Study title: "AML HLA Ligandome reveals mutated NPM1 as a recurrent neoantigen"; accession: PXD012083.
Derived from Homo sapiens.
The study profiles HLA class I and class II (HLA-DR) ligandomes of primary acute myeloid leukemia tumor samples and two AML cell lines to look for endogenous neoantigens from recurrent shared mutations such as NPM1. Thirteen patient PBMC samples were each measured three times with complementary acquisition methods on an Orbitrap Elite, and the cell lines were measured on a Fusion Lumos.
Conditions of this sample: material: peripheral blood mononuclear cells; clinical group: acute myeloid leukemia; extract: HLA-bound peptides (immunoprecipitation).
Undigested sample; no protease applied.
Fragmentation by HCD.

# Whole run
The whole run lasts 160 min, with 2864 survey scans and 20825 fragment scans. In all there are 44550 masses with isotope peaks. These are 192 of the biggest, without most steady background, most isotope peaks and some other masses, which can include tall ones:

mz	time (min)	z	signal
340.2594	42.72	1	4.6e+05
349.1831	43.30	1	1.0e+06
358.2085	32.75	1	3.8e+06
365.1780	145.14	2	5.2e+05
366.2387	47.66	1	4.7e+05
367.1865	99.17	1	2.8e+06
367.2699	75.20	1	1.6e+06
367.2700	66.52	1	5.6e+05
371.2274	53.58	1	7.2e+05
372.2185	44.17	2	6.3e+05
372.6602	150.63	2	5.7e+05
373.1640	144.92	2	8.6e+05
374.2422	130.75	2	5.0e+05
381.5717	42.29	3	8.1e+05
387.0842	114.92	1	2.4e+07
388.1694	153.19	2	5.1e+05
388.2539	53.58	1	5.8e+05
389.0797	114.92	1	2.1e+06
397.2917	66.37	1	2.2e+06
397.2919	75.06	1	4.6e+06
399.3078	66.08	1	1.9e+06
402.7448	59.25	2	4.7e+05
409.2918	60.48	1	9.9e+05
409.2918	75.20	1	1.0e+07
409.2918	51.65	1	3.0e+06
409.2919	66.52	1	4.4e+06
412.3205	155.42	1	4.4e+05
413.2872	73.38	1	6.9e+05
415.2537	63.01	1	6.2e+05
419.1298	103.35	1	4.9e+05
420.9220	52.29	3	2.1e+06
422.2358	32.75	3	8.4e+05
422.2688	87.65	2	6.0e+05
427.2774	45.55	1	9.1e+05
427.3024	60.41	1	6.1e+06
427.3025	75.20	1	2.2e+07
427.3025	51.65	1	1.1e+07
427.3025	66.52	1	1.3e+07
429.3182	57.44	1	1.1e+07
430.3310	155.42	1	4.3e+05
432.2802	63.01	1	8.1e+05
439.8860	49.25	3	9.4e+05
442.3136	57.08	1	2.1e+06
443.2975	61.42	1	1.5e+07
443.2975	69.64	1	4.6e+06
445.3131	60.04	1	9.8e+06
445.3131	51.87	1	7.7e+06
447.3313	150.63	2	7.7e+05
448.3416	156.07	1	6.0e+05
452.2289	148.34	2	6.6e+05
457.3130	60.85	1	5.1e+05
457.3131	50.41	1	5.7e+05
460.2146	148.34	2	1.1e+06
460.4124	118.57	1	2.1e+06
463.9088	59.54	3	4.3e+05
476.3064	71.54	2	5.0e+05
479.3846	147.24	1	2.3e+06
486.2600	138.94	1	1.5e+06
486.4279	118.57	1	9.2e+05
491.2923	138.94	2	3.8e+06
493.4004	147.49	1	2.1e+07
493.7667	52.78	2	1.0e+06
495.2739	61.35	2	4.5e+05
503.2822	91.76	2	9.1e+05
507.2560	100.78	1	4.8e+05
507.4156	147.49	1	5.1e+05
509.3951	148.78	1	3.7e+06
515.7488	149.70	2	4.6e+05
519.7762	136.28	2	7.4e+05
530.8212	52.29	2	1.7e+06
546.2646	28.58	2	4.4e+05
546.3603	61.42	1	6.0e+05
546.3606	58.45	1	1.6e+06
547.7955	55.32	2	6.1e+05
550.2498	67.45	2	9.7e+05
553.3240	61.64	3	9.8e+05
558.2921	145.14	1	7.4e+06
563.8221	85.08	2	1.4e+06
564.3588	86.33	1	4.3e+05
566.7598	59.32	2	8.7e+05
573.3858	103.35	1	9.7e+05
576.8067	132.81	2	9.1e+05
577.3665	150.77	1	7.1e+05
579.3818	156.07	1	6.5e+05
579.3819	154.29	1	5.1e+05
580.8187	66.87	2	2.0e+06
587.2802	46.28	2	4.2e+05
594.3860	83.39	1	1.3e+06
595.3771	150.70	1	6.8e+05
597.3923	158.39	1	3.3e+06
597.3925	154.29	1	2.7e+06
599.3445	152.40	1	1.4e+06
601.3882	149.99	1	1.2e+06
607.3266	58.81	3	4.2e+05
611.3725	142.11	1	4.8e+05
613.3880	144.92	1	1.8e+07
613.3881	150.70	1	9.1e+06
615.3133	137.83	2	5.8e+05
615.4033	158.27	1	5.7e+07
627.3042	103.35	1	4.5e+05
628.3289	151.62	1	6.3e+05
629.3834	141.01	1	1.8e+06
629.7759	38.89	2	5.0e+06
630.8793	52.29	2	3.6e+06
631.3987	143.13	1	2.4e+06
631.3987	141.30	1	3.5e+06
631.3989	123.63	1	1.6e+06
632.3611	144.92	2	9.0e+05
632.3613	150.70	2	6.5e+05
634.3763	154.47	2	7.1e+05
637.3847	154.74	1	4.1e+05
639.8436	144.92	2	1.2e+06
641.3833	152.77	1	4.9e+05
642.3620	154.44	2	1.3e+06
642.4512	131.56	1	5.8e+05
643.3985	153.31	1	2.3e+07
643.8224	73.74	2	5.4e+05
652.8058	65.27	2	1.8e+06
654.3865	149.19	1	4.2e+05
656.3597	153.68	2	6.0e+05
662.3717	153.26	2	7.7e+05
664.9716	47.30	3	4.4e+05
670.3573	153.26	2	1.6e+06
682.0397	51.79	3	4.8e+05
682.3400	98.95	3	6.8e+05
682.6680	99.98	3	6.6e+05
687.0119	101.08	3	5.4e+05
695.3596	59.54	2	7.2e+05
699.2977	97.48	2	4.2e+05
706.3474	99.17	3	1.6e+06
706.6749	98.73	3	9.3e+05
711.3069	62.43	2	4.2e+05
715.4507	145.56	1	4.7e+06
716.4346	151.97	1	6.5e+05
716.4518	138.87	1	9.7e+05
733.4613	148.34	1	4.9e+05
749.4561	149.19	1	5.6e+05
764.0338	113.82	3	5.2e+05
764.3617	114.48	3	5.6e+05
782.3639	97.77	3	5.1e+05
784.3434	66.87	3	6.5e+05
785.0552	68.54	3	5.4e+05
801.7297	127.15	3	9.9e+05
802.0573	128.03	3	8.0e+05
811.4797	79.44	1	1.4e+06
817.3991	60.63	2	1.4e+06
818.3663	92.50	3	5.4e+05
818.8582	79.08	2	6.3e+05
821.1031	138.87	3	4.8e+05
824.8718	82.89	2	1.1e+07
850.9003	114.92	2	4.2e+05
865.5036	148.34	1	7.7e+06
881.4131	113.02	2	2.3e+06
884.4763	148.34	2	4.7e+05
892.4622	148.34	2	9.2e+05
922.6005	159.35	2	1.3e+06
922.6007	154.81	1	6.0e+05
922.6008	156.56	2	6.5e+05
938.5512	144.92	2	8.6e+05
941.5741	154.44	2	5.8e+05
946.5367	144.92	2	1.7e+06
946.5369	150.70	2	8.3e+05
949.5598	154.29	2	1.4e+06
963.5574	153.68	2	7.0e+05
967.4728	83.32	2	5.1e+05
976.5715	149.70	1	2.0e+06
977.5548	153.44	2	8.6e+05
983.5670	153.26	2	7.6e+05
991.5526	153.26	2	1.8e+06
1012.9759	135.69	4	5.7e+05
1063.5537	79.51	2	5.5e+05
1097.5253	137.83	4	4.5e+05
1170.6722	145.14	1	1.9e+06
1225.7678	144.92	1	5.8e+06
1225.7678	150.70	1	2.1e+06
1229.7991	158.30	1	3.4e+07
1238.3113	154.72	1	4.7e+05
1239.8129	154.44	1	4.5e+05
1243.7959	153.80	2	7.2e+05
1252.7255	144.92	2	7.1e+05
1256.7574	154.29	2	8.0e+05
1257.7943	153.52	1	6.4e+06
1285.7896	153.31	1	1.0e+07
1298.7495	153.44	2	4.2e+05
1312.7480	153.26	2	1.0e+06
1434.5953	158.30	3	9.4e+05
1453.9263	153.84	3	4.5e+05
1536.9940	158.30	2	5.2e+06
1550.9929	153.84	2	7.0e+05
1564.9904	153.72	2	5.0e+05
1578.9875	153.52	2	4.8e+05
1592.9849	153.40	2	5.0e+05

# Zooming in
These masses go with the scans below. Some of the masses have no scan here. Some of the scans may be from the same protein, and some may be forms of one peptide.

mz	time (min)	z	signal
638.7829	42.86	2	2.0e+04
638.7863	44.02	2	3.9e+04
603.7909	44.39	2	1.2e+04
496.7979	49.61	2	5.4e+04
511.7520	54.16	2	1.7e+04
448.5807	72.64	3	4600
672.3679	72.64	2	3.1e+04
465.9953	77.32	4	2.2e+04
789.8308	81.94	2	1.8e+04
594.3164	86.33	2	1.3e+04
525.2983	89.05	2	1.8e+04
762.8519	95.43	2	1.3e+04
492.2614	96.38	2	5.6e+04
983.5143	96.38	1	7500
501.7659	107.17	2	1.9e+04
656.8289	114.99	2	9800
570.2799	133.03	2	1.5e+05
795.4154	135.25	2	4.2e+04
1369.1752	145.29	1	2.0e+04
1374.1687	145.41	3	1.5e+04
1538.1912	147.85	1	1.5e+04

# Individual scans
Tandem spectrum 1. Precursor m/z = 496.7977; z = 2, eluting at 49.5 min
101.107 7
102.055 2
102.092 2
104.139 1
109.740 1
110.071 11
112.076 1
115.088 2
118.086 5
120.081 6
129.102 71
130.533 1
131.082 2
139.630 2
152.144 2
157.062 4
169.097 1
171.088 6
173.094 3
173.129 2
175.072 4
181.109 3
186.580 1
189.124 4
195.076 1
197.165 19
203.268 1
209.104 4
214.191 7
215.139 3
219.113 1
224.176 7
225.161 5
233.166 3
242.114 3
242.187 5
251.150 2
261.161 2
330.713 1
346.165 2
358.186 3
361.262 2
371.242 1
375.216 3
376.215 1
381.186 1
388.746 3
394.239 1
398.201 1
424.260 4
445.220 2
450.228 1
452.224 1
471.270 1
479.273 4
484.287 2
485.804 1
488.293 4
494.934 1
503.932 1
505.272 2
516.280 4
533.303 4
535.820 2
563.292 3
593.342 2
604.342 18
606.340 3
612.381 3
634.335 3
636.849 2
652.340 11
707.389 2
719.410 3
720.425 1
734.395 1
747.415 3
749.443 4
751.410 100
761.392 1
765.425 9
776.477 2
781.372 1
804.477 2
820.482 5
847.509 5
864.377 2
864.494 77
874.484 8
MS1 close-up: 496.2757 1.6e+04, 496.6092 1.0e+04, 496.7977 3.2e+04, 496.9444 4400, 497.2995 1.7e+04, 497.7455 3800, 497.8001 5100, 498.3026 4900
Ions assigned: 118.086 (y1 +V), 189.124 (y2 +A), 533.303 (y5 +RST), 604.342 (y6 +A), 751.410 (y7 +F), 864.494 (y8 +L), 242.187 (b2 +KL), 804.477 (b7), 516.280 (y5-NH3), 224.176 (b2-H2O), 225.161 (b2-NH3), 371.242 (b3-H2O), 101.107 (a1), 214.191 (a2), 361.262 (a3), 776.477 (a7), 173.094 (internal-TA), 219.113 (internal-FA), 233.166 (internal-LF-CO), 261.161 (internal-LF), 375.216 (internal-FAR), 120.081 (imm(F))
Interpretation: KLFARSTAV (prob. 99%)
Protein: RNA-binding protein Raly (RALY, Q9UKM9)

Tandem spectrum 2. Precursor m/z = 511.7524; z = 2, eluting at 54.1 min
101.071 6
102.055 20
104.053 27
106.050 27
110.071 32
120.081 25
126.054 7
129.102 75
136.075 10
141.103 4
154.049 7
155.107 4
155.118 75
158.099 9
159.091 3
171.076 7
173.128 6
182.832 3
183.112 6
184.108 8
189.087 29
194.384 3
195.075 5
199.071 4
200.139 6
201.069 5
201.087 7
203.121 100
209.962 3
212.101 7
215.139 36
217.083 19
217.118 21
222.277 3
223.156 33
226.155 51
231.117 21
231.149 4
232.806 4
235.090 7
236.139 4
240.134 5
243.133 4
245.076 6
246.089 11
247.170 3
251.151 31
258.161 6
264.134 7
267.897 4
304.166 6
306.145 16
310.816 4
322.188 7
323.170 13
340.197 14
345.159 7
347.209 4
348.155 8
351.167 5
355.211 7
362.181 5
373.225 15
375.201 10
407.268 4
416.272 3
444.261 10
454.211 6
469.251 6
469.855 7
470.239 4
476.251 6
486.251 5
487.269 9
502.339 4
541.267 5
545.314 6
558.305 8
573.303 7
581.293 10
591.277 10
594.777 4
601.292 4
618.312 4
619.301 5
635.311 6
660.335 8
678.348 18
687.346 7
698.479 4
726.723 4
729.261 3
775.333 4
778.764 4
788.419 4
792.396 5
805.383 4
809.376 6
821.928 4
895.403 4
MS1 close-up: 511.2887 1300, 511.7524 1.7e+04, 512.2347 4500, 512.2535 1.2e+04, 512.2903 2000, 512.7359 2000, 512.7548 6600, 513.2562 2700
Ions assigned: 106.050 (y1 +S), 235.090 (y2 +E), 581.293 (y5 +KFA), 678.348 (y6 +P), 792.396 (y7 +N), 231.117 (b2 +VM), 345.159 (b3 +N), 788.419 (b7), 217.083 (y2-H2O), 660.335 (y6-H2O), 203.121 (a2), 340.197 (internal-NPK), 347.209 (internal-KFA), 348.155 (internal-FAE), 373.225 (internal-PKF), 444.261 (internal-PKFA), 476.251 (internal-KFAE), 487.269 (internal-NPKF), 573.303 (internal-PKFAE), 102.055 (imm(E)), 104.053 (imm(M)), 120.081 (imm(F))
Interpretation: VMNPKFAES (prob. 95%)
Protein: Integrin beta-2 (ITGB2, P05107)

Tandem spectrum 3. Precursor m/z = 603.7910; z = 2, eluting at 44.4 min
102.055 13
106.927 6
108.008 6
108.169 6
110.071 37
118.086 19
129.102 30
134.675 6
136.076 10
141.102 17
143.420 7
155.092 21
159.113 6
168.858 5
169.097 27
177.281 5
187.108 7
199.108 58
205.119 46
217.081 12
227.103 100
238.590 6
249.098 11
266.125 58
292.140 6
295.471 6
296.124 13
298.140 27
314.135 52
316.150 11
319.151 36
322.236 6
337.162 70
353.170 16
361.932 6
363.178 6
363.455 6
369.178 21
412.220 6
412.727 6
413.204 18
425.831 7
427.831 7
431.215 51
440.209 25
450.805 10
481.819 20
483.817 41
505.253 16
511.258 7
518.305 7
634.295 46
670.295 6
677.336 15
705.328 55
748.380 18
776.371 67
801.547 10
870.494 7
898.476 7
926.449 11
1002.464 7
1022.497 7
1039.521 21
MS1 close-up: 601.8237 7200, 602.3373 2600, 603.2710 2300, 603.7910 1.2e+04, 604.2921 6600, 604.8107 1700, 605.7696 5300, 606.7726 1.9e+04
Ions assigned: 118.086 (y1 +V), 205.119 (y2 +S), 431.215 (y4 +PE), 266.125 (b2 +HQ), 337.162 (b3 +A), 505.253 (b5 +PA), 634.295 (b6 +E), 705.328 (b7 +A), 353.170 (b7++), 776.371 (b8 +A), 1002.464 (b10 +PE), 187.108 (y2-H2O), 316.150 (y3-H2O), 413.204 (y4-H2O), 249.098 (b2-NH3), 319.151 (b3-H2O), 677.336 (a7), 748.380 (a8), 141.102 (internal-AP-CO), 169.097 (internal-AP), 199.108 (internal-PE-CO), 217.081 (internal-ES), 227.103 (internal-PE), 296.124 (internal-PES-H2O), 298.140 (internal-PAE), 314.135 (internal-PES), 369.178 (internal-APAE), 102.055 (imm(E)), 110.071 (imm(H))
Interpretation: HQAPAEAAPESV (prob. 99%)
Protein: Apolipoprotein B receptor (APOBR, Q0VD83)

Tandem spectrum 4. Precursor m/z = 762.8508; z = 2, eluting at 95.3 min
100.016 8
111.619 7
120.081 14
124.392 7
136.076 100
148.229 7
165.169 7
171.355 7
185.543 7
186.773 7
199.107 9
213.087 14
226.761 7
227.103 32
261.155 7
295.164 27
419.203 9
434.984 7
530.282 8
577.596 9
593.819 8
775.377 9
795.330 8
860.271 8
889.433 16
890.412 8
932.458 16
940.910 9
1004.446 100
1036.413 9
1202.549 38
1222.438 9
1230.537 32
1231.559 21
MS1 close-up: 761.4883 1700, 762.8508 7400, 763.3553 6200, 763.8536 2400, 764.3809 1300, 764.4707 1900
Ions assigned: 295.164 (y2 +YI), 419.203 (b3 +FDR), 775.377 (b6 +INE), 889.433 (b7 +N), 1004.446 (b8 +D), 1230.537 (b10 +PE), 1202.549 (a10), 199.107 (internal-PE-CO), 213.087 (internal-DP), 227.103 (internal-PE), 120.081 (imm(F)), 136.076 (imm(Y))
Interpretation: FDRINENDPEYI (prob. 90%)
Protein: Gamma-adducin (ADD3, Q9UEY8)

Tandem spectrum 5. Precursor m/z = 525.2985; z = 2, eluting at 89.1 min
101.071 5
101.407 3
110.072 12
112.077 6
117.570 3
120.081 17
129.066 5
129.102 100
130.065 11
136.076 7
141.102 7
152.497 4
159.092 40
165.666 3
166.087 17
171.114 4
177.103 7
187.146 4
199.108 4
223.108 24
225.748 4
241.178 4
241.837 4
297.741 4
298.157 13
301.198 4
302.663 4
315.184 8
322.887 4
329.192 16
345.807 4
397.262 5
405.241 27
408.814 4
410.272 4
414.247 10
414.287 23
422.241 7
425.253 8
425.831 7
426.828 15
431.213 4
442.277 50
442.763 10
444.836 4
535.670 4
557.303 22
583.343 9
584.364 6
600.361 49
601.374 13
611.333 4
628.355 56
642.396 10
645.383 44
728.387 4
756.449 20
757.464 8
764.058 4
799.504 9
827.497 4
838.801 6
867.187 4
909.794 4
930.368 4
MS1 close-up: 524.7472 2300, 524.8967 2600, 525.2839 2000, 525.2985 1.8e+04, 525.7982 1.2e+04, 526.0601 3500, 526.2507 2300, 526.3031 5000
Ions assigned: 166.087 (y1 +F), 223.108 (y2 +G), 422.241 (y4 +KA), 329.192 (b3 +RTA), 442.277 (b4 +L), 628.355 (b5 +W), 756.449 (b6 +K), 827.497 (b7 +A), 414.247 (b7++), 442.763 (b8++ +G), 425.253 (b4-NH3), 611.333 (b5-NH3), 405.241 (b7-H2O++), 301.198 (a3), 600.361 (a5), 120.081 (imm(F)), 159.092 (imm(W))
Interpretation: RTALWKAGF (prob. 99%)
Protein: Brefeldin A-inhibited guanine nucleotide-exchange protein 1 (ARFGEF1, Q9Y6D6)

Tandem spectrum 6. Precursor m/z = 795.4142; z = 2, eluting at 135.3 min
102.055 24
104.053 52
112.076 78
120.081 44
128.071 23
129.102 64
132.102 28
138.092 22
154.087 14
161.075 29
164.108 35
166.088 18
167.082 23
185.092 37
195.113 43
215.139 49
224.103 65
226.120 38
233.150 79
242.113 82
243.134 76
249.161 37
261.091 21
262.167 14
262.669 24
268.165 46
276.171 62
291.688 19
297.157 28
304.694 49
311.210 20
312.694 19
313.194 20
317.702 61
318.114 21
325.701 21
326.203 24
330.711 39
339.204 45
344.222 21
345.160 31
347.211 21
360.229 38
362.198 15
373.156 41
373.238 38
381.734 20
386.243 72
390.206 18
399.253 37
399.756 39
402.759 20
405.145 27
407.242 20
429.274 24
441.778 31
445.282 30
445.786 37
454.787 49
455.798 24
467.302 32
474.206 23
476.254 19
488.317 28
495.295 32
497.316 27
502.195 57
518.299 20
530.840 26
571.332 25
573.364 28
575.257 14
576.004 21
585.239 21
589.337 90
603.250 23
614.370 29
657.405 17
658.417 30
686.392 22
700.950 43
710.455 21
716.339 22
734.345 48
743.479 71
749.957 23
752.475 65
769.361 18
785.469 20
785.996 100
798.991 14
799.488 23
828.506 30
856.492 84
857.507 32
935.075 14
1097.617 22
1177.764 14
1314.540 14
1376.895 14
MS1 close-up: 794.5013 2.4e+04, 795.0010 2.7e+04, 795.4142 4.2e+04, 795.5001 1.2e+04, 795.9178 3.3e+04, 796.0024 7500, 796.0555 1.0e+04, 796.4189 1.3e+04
Ions assigned: 132.102 (y1 +L), 233.150 (y2 +T), 362.198 (y3 +E), 734.345 (y7), 243.134 (b2 +LE), 390.206 (b3 +F), 518.299 (b4 +K), 589.337 (b5 +A), 686.392 (b6 +P), 856.492 (b8 +GI), 1097.617 (b11 +PSG), 716.339 (y7-H2O), 571.332 (b5-H2O), 215.139 (a2), 828.506 (a8), 224.103 (internal-PSG-H2O), 226.120 (internal-APG), 242.113 (internal-PSG), 268.165 (internal-PGI), 318.114 (internal-GME), 339.204 (internal-APGI), 347.211 (internal-FKA), 373.156 (internal-PSGM), 405.145 (internal-SGME), 476.254 (internal-EFKA), 603.250 (internal-PSGMET), 102.055 (imm(E)), 104.053 (imm(M)), 120.081 (imm(F))
Interpretation: LEFKAPGIPSGMETL (prob. 99%)
Protein: Sulfotransferase 1A1 (SULT1A1, P50225)

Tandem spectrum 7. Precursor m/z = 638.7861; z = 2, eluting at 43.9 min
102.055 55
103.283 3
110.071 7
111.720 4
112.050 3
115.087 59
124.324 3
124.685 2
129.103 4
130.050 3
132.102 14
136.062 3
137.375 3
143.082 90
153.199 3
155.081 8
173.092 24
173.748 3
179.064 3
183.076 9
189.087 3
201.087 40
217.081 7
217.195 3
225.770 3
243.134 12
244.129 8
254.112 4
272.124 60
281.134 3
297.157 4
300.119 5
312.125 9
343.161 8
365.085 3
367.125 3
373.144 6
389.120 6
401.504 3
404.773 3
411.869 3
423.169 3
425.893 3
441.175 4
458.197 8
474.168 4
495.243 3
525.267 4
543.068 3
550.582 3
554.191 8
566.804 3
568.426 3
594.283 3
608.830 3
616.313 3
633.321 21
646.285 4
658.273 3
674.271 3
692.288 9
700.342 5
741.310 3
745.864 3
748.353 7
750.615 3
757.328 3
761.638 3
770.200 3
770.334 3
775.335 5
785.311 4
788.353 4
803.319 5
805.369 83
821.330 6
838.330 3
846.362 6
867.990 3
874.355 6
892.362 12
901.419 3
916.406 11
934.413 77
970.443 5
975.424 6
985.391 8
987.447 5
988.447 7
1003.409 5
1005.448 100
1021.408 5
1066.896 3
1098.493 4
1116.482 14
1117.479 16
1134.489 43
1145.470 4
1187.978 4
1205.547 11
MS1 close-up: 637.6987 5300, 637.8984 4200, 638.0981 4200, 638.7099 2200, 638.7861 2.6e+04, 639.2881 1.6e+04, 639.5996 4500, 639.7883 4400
Ions assigned: 132.102 (y1 +L), 633.321 (y5), 748.353 (y6 +D), 805.369 (y7 +G), 934.413 (y8 +E), 1005.448 (y9 +A), 1134.489 (y10 +E), 143.082 (b2 +AA), 272.124 (b3 +E), 343.161 (b4 +A), 1145.470 (b11), 243.134 (y2-H2O), 916.406 (y8-H2O), 987.447 (y9-H2O), 1116.482 (y10-H2O), 254.112 (b3-H2O), 115.087 (a2), 244.129 (a3), 1117.479 (a11), 173.092 (internal-AE-CO), 183.076 (internal-AE-H2O), 189.087 (internal-ES-CO), 201.087 (internal-AE), 217.081 (internal-ES), 458.197 (internal-EGDR), 102.055 (imm(E))
Interpretation: AAEAEGDRESEL (prob. 99%)
Protein: Apolipoprotein B receptor (APOBR, Q0VD83)

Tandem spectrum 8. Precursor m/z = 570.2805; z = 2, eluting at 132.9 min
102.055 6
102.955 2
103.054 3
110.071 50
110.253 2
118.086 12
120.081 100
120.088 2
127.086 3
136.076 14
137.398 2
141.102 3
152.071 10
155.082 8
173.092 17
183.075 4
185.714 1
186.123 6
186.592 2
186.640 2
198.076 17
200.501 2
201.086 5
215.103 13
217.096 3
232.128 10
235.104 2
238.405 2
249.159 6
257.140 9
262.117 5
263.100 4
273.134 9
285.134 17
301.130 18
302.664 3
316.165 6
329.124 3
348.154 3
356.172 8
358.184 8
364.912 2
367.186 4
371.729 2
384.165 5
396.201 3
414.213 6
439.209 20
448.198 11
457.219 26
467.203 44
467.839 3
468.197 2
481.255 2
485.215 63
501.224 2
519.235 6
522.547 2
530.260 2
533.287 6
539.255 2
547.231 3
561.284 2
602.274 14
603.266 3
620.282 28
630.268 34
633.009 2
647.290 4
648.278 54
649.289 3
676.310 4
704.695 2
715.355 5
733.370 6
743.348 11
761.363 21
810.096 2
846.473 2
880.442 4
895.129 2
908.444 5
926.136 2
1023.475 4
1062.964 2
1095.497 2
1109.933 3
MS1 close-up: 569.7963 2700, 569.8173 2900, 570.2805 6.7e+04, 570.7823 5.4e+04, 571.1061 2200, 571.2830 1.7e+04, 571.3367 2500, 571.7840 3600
Ions assigned: 118.086 (y1 +V), 232.128 (y2 +N), 201.086 (b2 +EA), 348.154 (b3 +F), 485.215 (b4 +H), 648.278 (b5 +Y), 761.363 (b6 +I), 908.444 (b7 +F), 215.103 (y2-NH3), 183.075 (b2-H2O), 467.203 (b4-H2O), 630.268 (b5-H2O), 743.348 (b6-H2O), 102.055 (a1), 173.092 (a2), 457.219 (a4), 620.282 (a5), 733.370 (a6), 561.284 (p-H2O++), 257.140 (internal-FH-CO), 262.117 (internal-FN), 273.134 (internal-HY-CO), 285.134 (internal-FH), 301.130 (internal-HY), 356.172 (internal-AFH), 414.213 (internal-HYI), 448.198 (internal-FHY), 519.235 (internal-AFHY), 110.071 (imm(H)), 120.081 (imm(F)), 136.076 (imm(Y))
Interpretation: EAFHYIFNV (prob. 99%)
Protein: Gamma-adducin (ADD3, Q9UEY8)

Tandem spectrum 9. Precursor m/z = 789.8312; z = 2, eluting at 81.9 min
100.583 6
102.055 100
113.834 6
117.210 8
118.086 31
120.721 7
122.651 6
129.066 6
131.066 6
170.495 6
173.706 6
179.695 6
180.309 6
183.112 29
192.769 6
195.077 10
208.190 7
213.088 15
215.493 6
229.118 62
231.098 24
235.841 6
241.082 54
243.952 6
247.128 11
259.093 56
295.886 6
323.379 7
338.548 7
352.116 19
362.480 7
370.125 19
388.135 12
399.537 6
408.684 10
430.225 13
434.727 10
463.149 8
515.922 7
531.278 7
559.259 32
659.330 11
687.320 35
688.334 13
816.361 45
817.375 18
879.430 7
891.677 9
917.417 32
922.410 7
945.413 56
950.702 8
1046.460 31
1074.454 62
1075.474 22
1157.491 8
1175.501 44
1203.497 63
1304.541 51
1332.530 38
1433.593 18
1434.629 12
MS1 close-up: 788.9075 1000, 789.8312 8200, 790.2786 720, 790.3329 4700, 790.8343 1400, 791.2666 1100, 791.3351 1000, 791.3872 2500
Ions assigned: 118.086 (y1 +V), 247.128 (y2 +E), 430.225 (b3 +RSW), 559.259 (b4 +E), 687.320 (b5 +Q), 816.361 (b6 +E), 408.684 (b6++), 945.413 (b7 +E), 1074.454 (b8 +E), 1203.497 (b9 +E), 1332.530 (b10 +E), 229.118 (y2-H2O), 659.330 (a5), 1046.460 (a8), 1175.501 (a9), 1304.541 (a10), 370.125 (internal-EEE-H2O), 388.135 (internal-EEE), 102.055 (imm(E))
Interpretation: RSWEQEEEEEEV (prob. 99%)
Protein: Apolipoprotein B receptor (APOBR, Q0VD83)

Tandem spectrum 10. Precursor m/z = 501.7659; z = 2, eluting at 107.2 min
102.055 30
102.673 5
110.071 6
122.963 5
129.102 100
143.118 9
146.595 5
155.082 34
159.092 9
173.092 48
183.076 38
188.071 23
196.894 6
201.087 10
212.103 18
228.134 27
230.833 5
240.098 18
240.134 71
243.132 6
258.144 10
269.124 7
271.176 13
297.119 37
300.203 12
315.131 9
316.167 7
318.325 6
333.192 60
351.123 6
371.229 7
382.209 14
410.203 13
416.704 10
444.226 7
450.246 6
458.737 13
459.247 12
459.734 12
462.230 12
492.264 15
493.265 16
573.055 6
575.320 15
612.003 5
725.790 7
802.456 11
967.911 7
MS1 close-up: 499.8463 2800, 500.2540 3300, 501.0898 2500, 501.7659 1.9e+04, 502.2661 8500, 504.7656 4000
Ions assigned: 333.192 (y2 +KW), 462.230 (y3 +E), 575.320 (y4 +L), 802.456 (y7 +GGL), 201.087 (b2 +EA), 315.131 (b4 +GG), 316.167 (y2-NH3), 444.226 (y3-H2O), 183.076 (b2-H2O), 240.098 (b3-H2O), 297.119 (b4-H2O), 410.203 (b5-H2O), 102.055 (a1), 173.092 (a2), 228.134 (internal-GGL), 371.229 (internal-LEK), 159.092 (imm(W))
Interpretation: EAGGLLEKW (prob. 99%)
Protein: Apolipoprotein B receptor (APOBR, Q0VD83)

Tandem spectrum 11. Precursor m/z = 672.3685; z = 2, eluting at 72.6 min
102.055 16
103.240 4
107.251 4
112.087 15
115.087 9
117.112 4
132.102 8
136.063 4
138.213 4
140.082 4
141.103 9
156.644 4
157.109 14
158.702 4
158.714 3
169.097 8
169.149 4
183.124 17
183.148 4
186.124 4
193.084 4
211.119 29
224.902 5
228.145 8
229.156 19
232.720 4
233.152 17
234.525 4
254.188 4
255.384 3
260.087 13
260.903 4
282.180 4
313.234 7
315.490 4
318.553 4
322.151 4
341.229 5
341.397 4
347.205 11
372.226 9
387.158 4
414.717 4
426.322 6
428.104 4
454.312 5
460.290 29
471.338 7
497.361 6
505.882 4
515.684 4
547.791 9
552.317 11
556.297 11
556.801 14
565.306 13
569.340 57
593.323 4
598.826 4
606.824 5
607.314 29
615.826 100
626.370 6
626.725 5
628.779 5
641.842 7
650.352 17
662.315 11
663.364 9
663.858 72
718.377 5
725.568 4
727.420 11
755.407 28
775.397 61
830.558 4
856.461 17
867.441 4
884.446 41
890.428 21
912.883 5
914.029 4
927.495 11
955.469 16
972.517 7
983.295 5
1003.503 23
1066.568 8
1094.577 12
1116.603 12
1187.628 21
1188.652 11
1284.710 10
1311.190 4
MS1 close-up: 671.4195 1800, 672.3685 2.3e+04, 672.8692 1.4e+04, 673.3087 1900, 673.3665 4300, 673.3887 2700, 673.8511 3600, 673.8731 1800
Ions assigned: 132.102 (y1 +I), 233.152 (y2 +T), 460.290 (y4 +AR), 718.377 (y6 +EE), 775.397 (y7 +G), 890.428 (y8 +D), 1003.503 (y9 +L), 1116.603 (y10 +I), 1187.628 (y11 +A), 228.145 (b2 +RA), 341.229 (b3 +I), 454.312 (b4 +L), 569.340 (b5 +D), 626.370 (b6 +G), 755.407 (b7 +E), 884.446 (b8 +E), 955.469 (b9 +A), 556.297 (b10++ +R), 606.824 (b11++ +T), 372.226 (y3-NH3), 211.119 (b2-NH3), 552.317 (b5-NH3), 1094.577 (b10-NH3), 547.791 (b10-NH3++), 313.234 (a3), 426.322 (a4), 927.495 (a9), 663.364 (p-H2O++), 663.858 (p-NH3++), 102.055 (imm(E)), 112.087 (imm(R-NH3)), 556.801 (b10++ M+1)
Interpretation: RAILDGEEARTI (prob. 99%)
Protein: Apolipoprotein B receptor (APOBR, Q0VD83)

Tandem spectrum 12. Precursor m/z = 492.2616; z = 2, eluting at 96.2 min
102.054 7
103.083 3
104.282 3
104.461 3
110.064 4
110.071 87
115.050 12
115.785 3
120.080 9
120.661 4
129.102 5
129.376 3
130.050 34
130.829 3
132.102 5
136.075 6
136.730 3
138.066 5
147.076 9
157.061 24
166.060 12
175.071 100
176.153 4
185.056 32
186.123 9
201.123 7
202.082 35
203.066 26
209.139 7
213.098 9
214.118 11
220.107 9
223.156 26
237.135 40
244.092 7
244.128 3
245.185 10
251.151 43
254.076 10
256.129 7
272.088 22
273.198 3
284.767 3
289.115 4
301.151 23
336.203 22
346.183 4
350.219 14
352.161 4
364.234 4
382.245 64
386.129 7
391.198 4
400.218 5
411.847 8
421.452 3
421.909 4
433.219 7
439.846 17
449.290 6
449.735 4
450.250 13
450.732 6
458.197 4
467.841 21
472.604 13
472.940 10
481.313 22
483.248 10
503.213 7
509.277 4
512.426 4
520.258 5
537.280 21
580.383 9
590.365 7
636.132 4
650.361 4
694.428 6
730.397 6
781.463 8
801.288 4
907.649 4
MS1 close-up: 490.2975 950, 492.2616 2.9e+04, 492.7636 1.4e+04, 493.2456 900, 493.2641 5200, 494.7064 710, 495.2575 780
Ions assigned: 132.102 (y1 +I), 245.185 (y2 +L), 382.245 (y3 +H), 481.313 (y4 +V), 580.383 (y5 +V), 694.428 (y6 +N), 781.463 (y7 +S), 203.066 (b2 +DS), 503.213 (b5 +SNV), 364.234 (y3-H2O), 185.056 (b2-H2O), 272.088 (b3-H2O), 386.129 (b4-H2O), 175.071 (a2), 483.248 (p-H2O++), 289.115 (internal-SSN), 301.151 (internal-SNV), 336.203 (internal-VVH), 350.219 (internal-VHL), 400.218 (internal-SNVV), 449.290 (internal-VVHL), 110.071 (imm(H))
Interpretation: DSSNVVHLI (prob. 99%)
Protein: Integrin beta-2 (ITGB2, P05107)

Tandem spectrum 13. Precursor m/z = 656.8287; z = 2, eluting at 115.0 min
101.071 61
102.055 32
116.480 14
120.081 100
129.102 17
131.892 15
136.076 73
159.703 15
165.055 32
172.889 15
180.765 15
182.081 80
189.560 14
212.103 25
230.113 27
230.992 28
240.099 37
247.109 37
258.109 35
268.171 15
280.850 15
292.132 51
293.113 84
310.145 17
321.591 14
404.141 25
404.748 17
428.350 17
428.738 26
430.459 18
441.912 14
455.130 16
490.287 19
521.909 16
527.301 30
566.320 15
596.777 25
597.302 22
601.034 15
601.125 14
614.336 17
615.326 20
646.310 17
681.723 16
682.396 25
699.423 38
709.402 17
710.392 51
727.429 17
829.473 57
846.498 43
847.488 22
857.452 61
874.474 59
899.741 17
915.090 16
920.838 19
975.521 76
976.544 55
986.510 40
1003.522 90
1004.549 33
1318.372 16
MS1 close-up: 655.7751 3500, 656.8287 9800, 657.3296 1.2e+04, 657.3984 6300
Ions assigned: 182.081 (y1 +Y), 310.145 (y2 +Q), 258.109 (b2 +QE), 527.301 (b4 +IR), 614.336 (b5 +S), 874.474 (b7 +LF), 1003.522 (b8 +E), 292.132 (y2-H2O), 293.113 (y2-NH3), 240.099 (b2-H2O), 597.302 (b5-NH3), 709.402 (b6-H2O), 710.392 (b6-NH3), 857.452 (b7-NH3), 428.738 (b7-H2O++), 986.510 (b8-NH3), 101.071 (a1), 230.113 (a2), 102.055 (imm(E)), 120.081 (imm(F)), 136.076 (imm(Y))
Interpretation: QEIRSLFEQY (prob. 95%)
Protein: RNA-binding protein 4B (RBM4B, Q9BQ04) (or a close relative)

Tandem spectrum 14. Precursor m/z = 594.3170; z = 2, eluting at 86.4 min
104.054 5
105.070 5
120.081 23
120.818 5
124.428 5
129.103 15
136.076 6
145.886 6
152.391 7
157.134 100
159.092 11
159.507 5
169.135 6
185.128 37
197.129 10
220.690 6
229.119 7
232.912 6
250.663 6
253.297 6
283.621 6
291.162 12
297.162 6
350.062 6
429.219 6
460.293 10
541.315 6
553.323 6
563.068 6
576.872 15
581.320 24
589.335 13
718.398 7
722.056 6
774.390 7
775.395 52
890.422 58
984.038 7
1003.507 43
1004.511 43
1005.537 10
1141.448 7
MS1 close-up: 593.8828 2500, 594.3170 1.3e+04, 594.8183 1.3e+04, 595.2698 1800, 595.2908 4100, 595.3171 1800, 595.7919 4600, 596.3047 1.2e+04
Compared with scan 11, the neutral mass is about 156.10 Da lighter. Shared peaks include scan 11's y4, y7, y8 and y9. Shifted by that mass: scan 11's b3 to 185.128 (b2 here).
Ions assigned: 460.293 (y4), 589.335 (y5 +E), 775.395 (y7 +GE), 890.422 (y8 +D), 1003.507 (y9 +L), 185.128 (b2 +AI), 157.134 (a2), 229.119 (internal-LD), 1004.511 (y9 M+1)
Interpretation: AILDGEEARTI (prob. 99%)
Protein: Apolipoprotein B receptor (APOBR, Q0VD83)

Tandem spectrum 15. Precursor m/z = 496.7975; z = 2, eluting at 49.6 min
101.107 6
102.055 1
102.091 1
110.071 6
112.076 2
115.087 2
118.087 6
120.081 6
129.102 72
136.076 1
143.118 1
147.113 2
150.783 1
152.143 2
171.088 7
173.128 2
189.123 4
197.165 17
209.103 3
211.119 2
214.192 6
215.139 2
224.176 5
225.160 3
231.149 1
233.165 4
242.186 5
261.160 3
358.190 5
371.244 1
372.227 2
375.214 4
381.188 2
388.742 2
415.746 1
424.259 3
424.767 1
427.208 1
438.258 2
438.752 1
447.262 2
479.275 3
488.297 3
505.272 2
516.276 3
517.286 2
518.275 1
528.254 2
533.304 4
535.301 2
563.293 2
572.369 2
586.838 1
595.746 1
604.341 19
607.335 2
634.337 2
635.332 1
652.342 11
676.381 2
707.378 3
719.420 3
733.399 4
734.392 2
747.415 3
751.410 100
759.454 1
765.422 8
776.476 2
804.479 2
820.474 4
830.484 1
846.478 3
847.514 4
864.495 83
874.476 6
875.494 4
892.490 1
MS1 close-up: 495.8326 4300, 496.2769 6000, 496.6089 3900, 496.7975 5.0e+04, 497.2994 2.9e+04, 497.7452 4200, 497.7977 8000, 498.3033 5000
Same precursor as scan 1 and at about the same time. Recurring here: that scan's b2, b7, y1, y2, y5, y6, y7 and y8.
Ions assigned: 118.087 (y1 +V), 189.123 (y2 +A), 533.304 (y5 +RST), 604.341 (y6 +A), 751.410 (y7 +F), 864.495 (y8 +L), 242.186 (b2 +KL), 804.479 (b7), 438.258 (b8++ +A), 516.276 (y5-NH3), 733.399 (y7-H2O), 846.478 (y8-H2O), 224.176 (b2-H2O), 225.160 (b2-NH3), 371.244 (b3-H2O), 372.227 (b3-NH3), 101.107 (a1), 214.192 (a2), 776.476 (a7), 233.165 (internal-LF-CO), 261.160 (internal-LF), 375.214 (internal-FAR), 488.297 (internal-LFAR), 120.081 (imm(F))
Interpretation: KLFARSTAV (prob. 99%)
Protein: RNA-binding protein Raly (RALY, Q9UKM9)

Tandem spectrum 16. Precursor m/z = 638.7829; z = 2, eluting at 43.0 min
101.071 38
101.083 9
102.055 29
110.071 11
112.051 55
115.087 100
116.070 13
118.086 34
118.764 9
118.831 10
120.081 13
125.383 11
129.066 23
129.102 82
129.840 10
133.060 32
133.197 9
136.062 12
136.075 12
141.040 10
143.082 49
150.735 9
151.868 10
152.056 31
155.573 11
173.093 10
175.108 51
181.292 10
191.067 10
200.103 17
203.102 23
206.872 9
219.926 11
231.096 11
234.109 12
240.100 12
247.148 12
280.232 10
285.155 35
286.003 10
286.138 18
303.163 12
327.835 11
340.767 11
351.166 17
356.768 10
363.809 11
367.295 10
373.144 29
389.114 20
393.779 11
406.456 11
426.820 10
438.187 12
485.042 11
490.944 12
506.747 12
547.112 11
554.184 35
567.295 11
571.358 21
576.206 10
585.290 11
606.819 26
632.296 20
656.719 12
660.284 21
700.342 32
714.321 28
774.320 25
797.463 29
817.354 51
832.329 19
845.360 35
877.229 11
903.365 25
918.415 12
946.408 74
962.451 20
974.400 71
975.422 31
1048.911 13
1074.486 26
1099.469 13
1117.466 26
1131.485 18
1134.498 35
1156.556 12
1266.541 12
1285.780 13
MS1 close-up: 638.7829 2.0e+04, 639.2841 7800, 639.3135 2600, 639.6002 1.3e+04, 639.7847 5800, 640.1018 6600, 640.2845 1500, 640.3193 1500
Ions assigned: 118.086 (y1 +V), 175.108 (y2 +G), 303.163 (y3 +Q), 962.451 (y8), 1134.498 (y10 +GD), 143.082 (b2 +AA), 200.103 (b3 +G), 714.321 (b7), 845.360 (b8 +M), 974.400 (b9 +E), 285.155 (y3-H2O), 286.138 (y3-NH3), 1117.466 (y10-NH3), 115.087 (a2), 946.408 (a9), 101.071 (imm(Q)), 102.055 (imm(E))
Interpretation: AAGDNREMEQGV (prob. 99%)
Protein: Apolipoprotein B receptor (APOBR, Q0VD83)

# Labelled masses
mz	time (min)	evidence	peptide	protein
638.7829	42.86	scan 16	AAGDNREMEQGV	APOBR
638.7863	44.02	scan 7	AAEAEGDRESEL	APOBR
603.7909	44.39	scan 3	HQAPAEAAPESV	APOBR
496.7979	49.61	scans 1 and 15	KLFARSTAV	RALY
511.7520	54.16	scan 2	VMNPKFAES	ITGB2
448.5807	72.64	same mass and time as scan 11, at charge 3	RAILDGEEARTI	APOBR
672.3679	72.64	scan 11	RAILDGEEARTI	APOBR
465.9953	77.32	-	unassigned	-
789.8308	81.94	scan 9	RSWEQEEEEEEV	APOBR
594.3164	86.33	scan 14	AILDGEEARTI	APOBR
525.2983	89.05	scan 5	RTALWKAGF	ARFGEF1
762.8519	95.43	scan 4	FDRINENDPEYI	ADD3
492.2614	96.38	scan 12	DSSNVVHLI	ITGB2
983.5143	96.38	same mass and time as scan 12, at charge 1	DSSNVVHLI	ITGB2
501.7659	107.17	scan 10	EAGGLLEKW	APOBR
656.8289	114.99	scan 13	QEIRSLFEQY	RBM4B (or a close relative)
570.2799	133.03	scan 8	EAFHYIFNV	ADD3
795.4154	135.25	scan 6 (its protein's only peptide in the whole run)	LEFKAPGIPSGMETL	SULT1A1 (rests on one peptide)
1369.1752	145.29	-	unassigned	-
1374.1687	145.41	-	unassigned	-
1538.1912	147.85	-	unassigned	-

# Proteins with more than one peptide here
- Scans 2 and 12: 2 peptides of Integrin beta-2 (ITGB2, P05107). These scans cover residues 348-356 and 761-769 of its 769 residues.
- Scans 3, 7, 9, 10, 11, 14 and 16: 7 peptides of Apolipoprotein B receptor (APOBR, Q0VD83). These scans cover residues 174-185, 217-228, 293-304, 659-670, 873-881 and 952-963 of its 1097 residues.
- Scans 4 and 8: 2 peptides of Gamma-adducin (ADD3, Q9UEY8). These scans cover residues 25-36 and 305-313 of its 706 residues.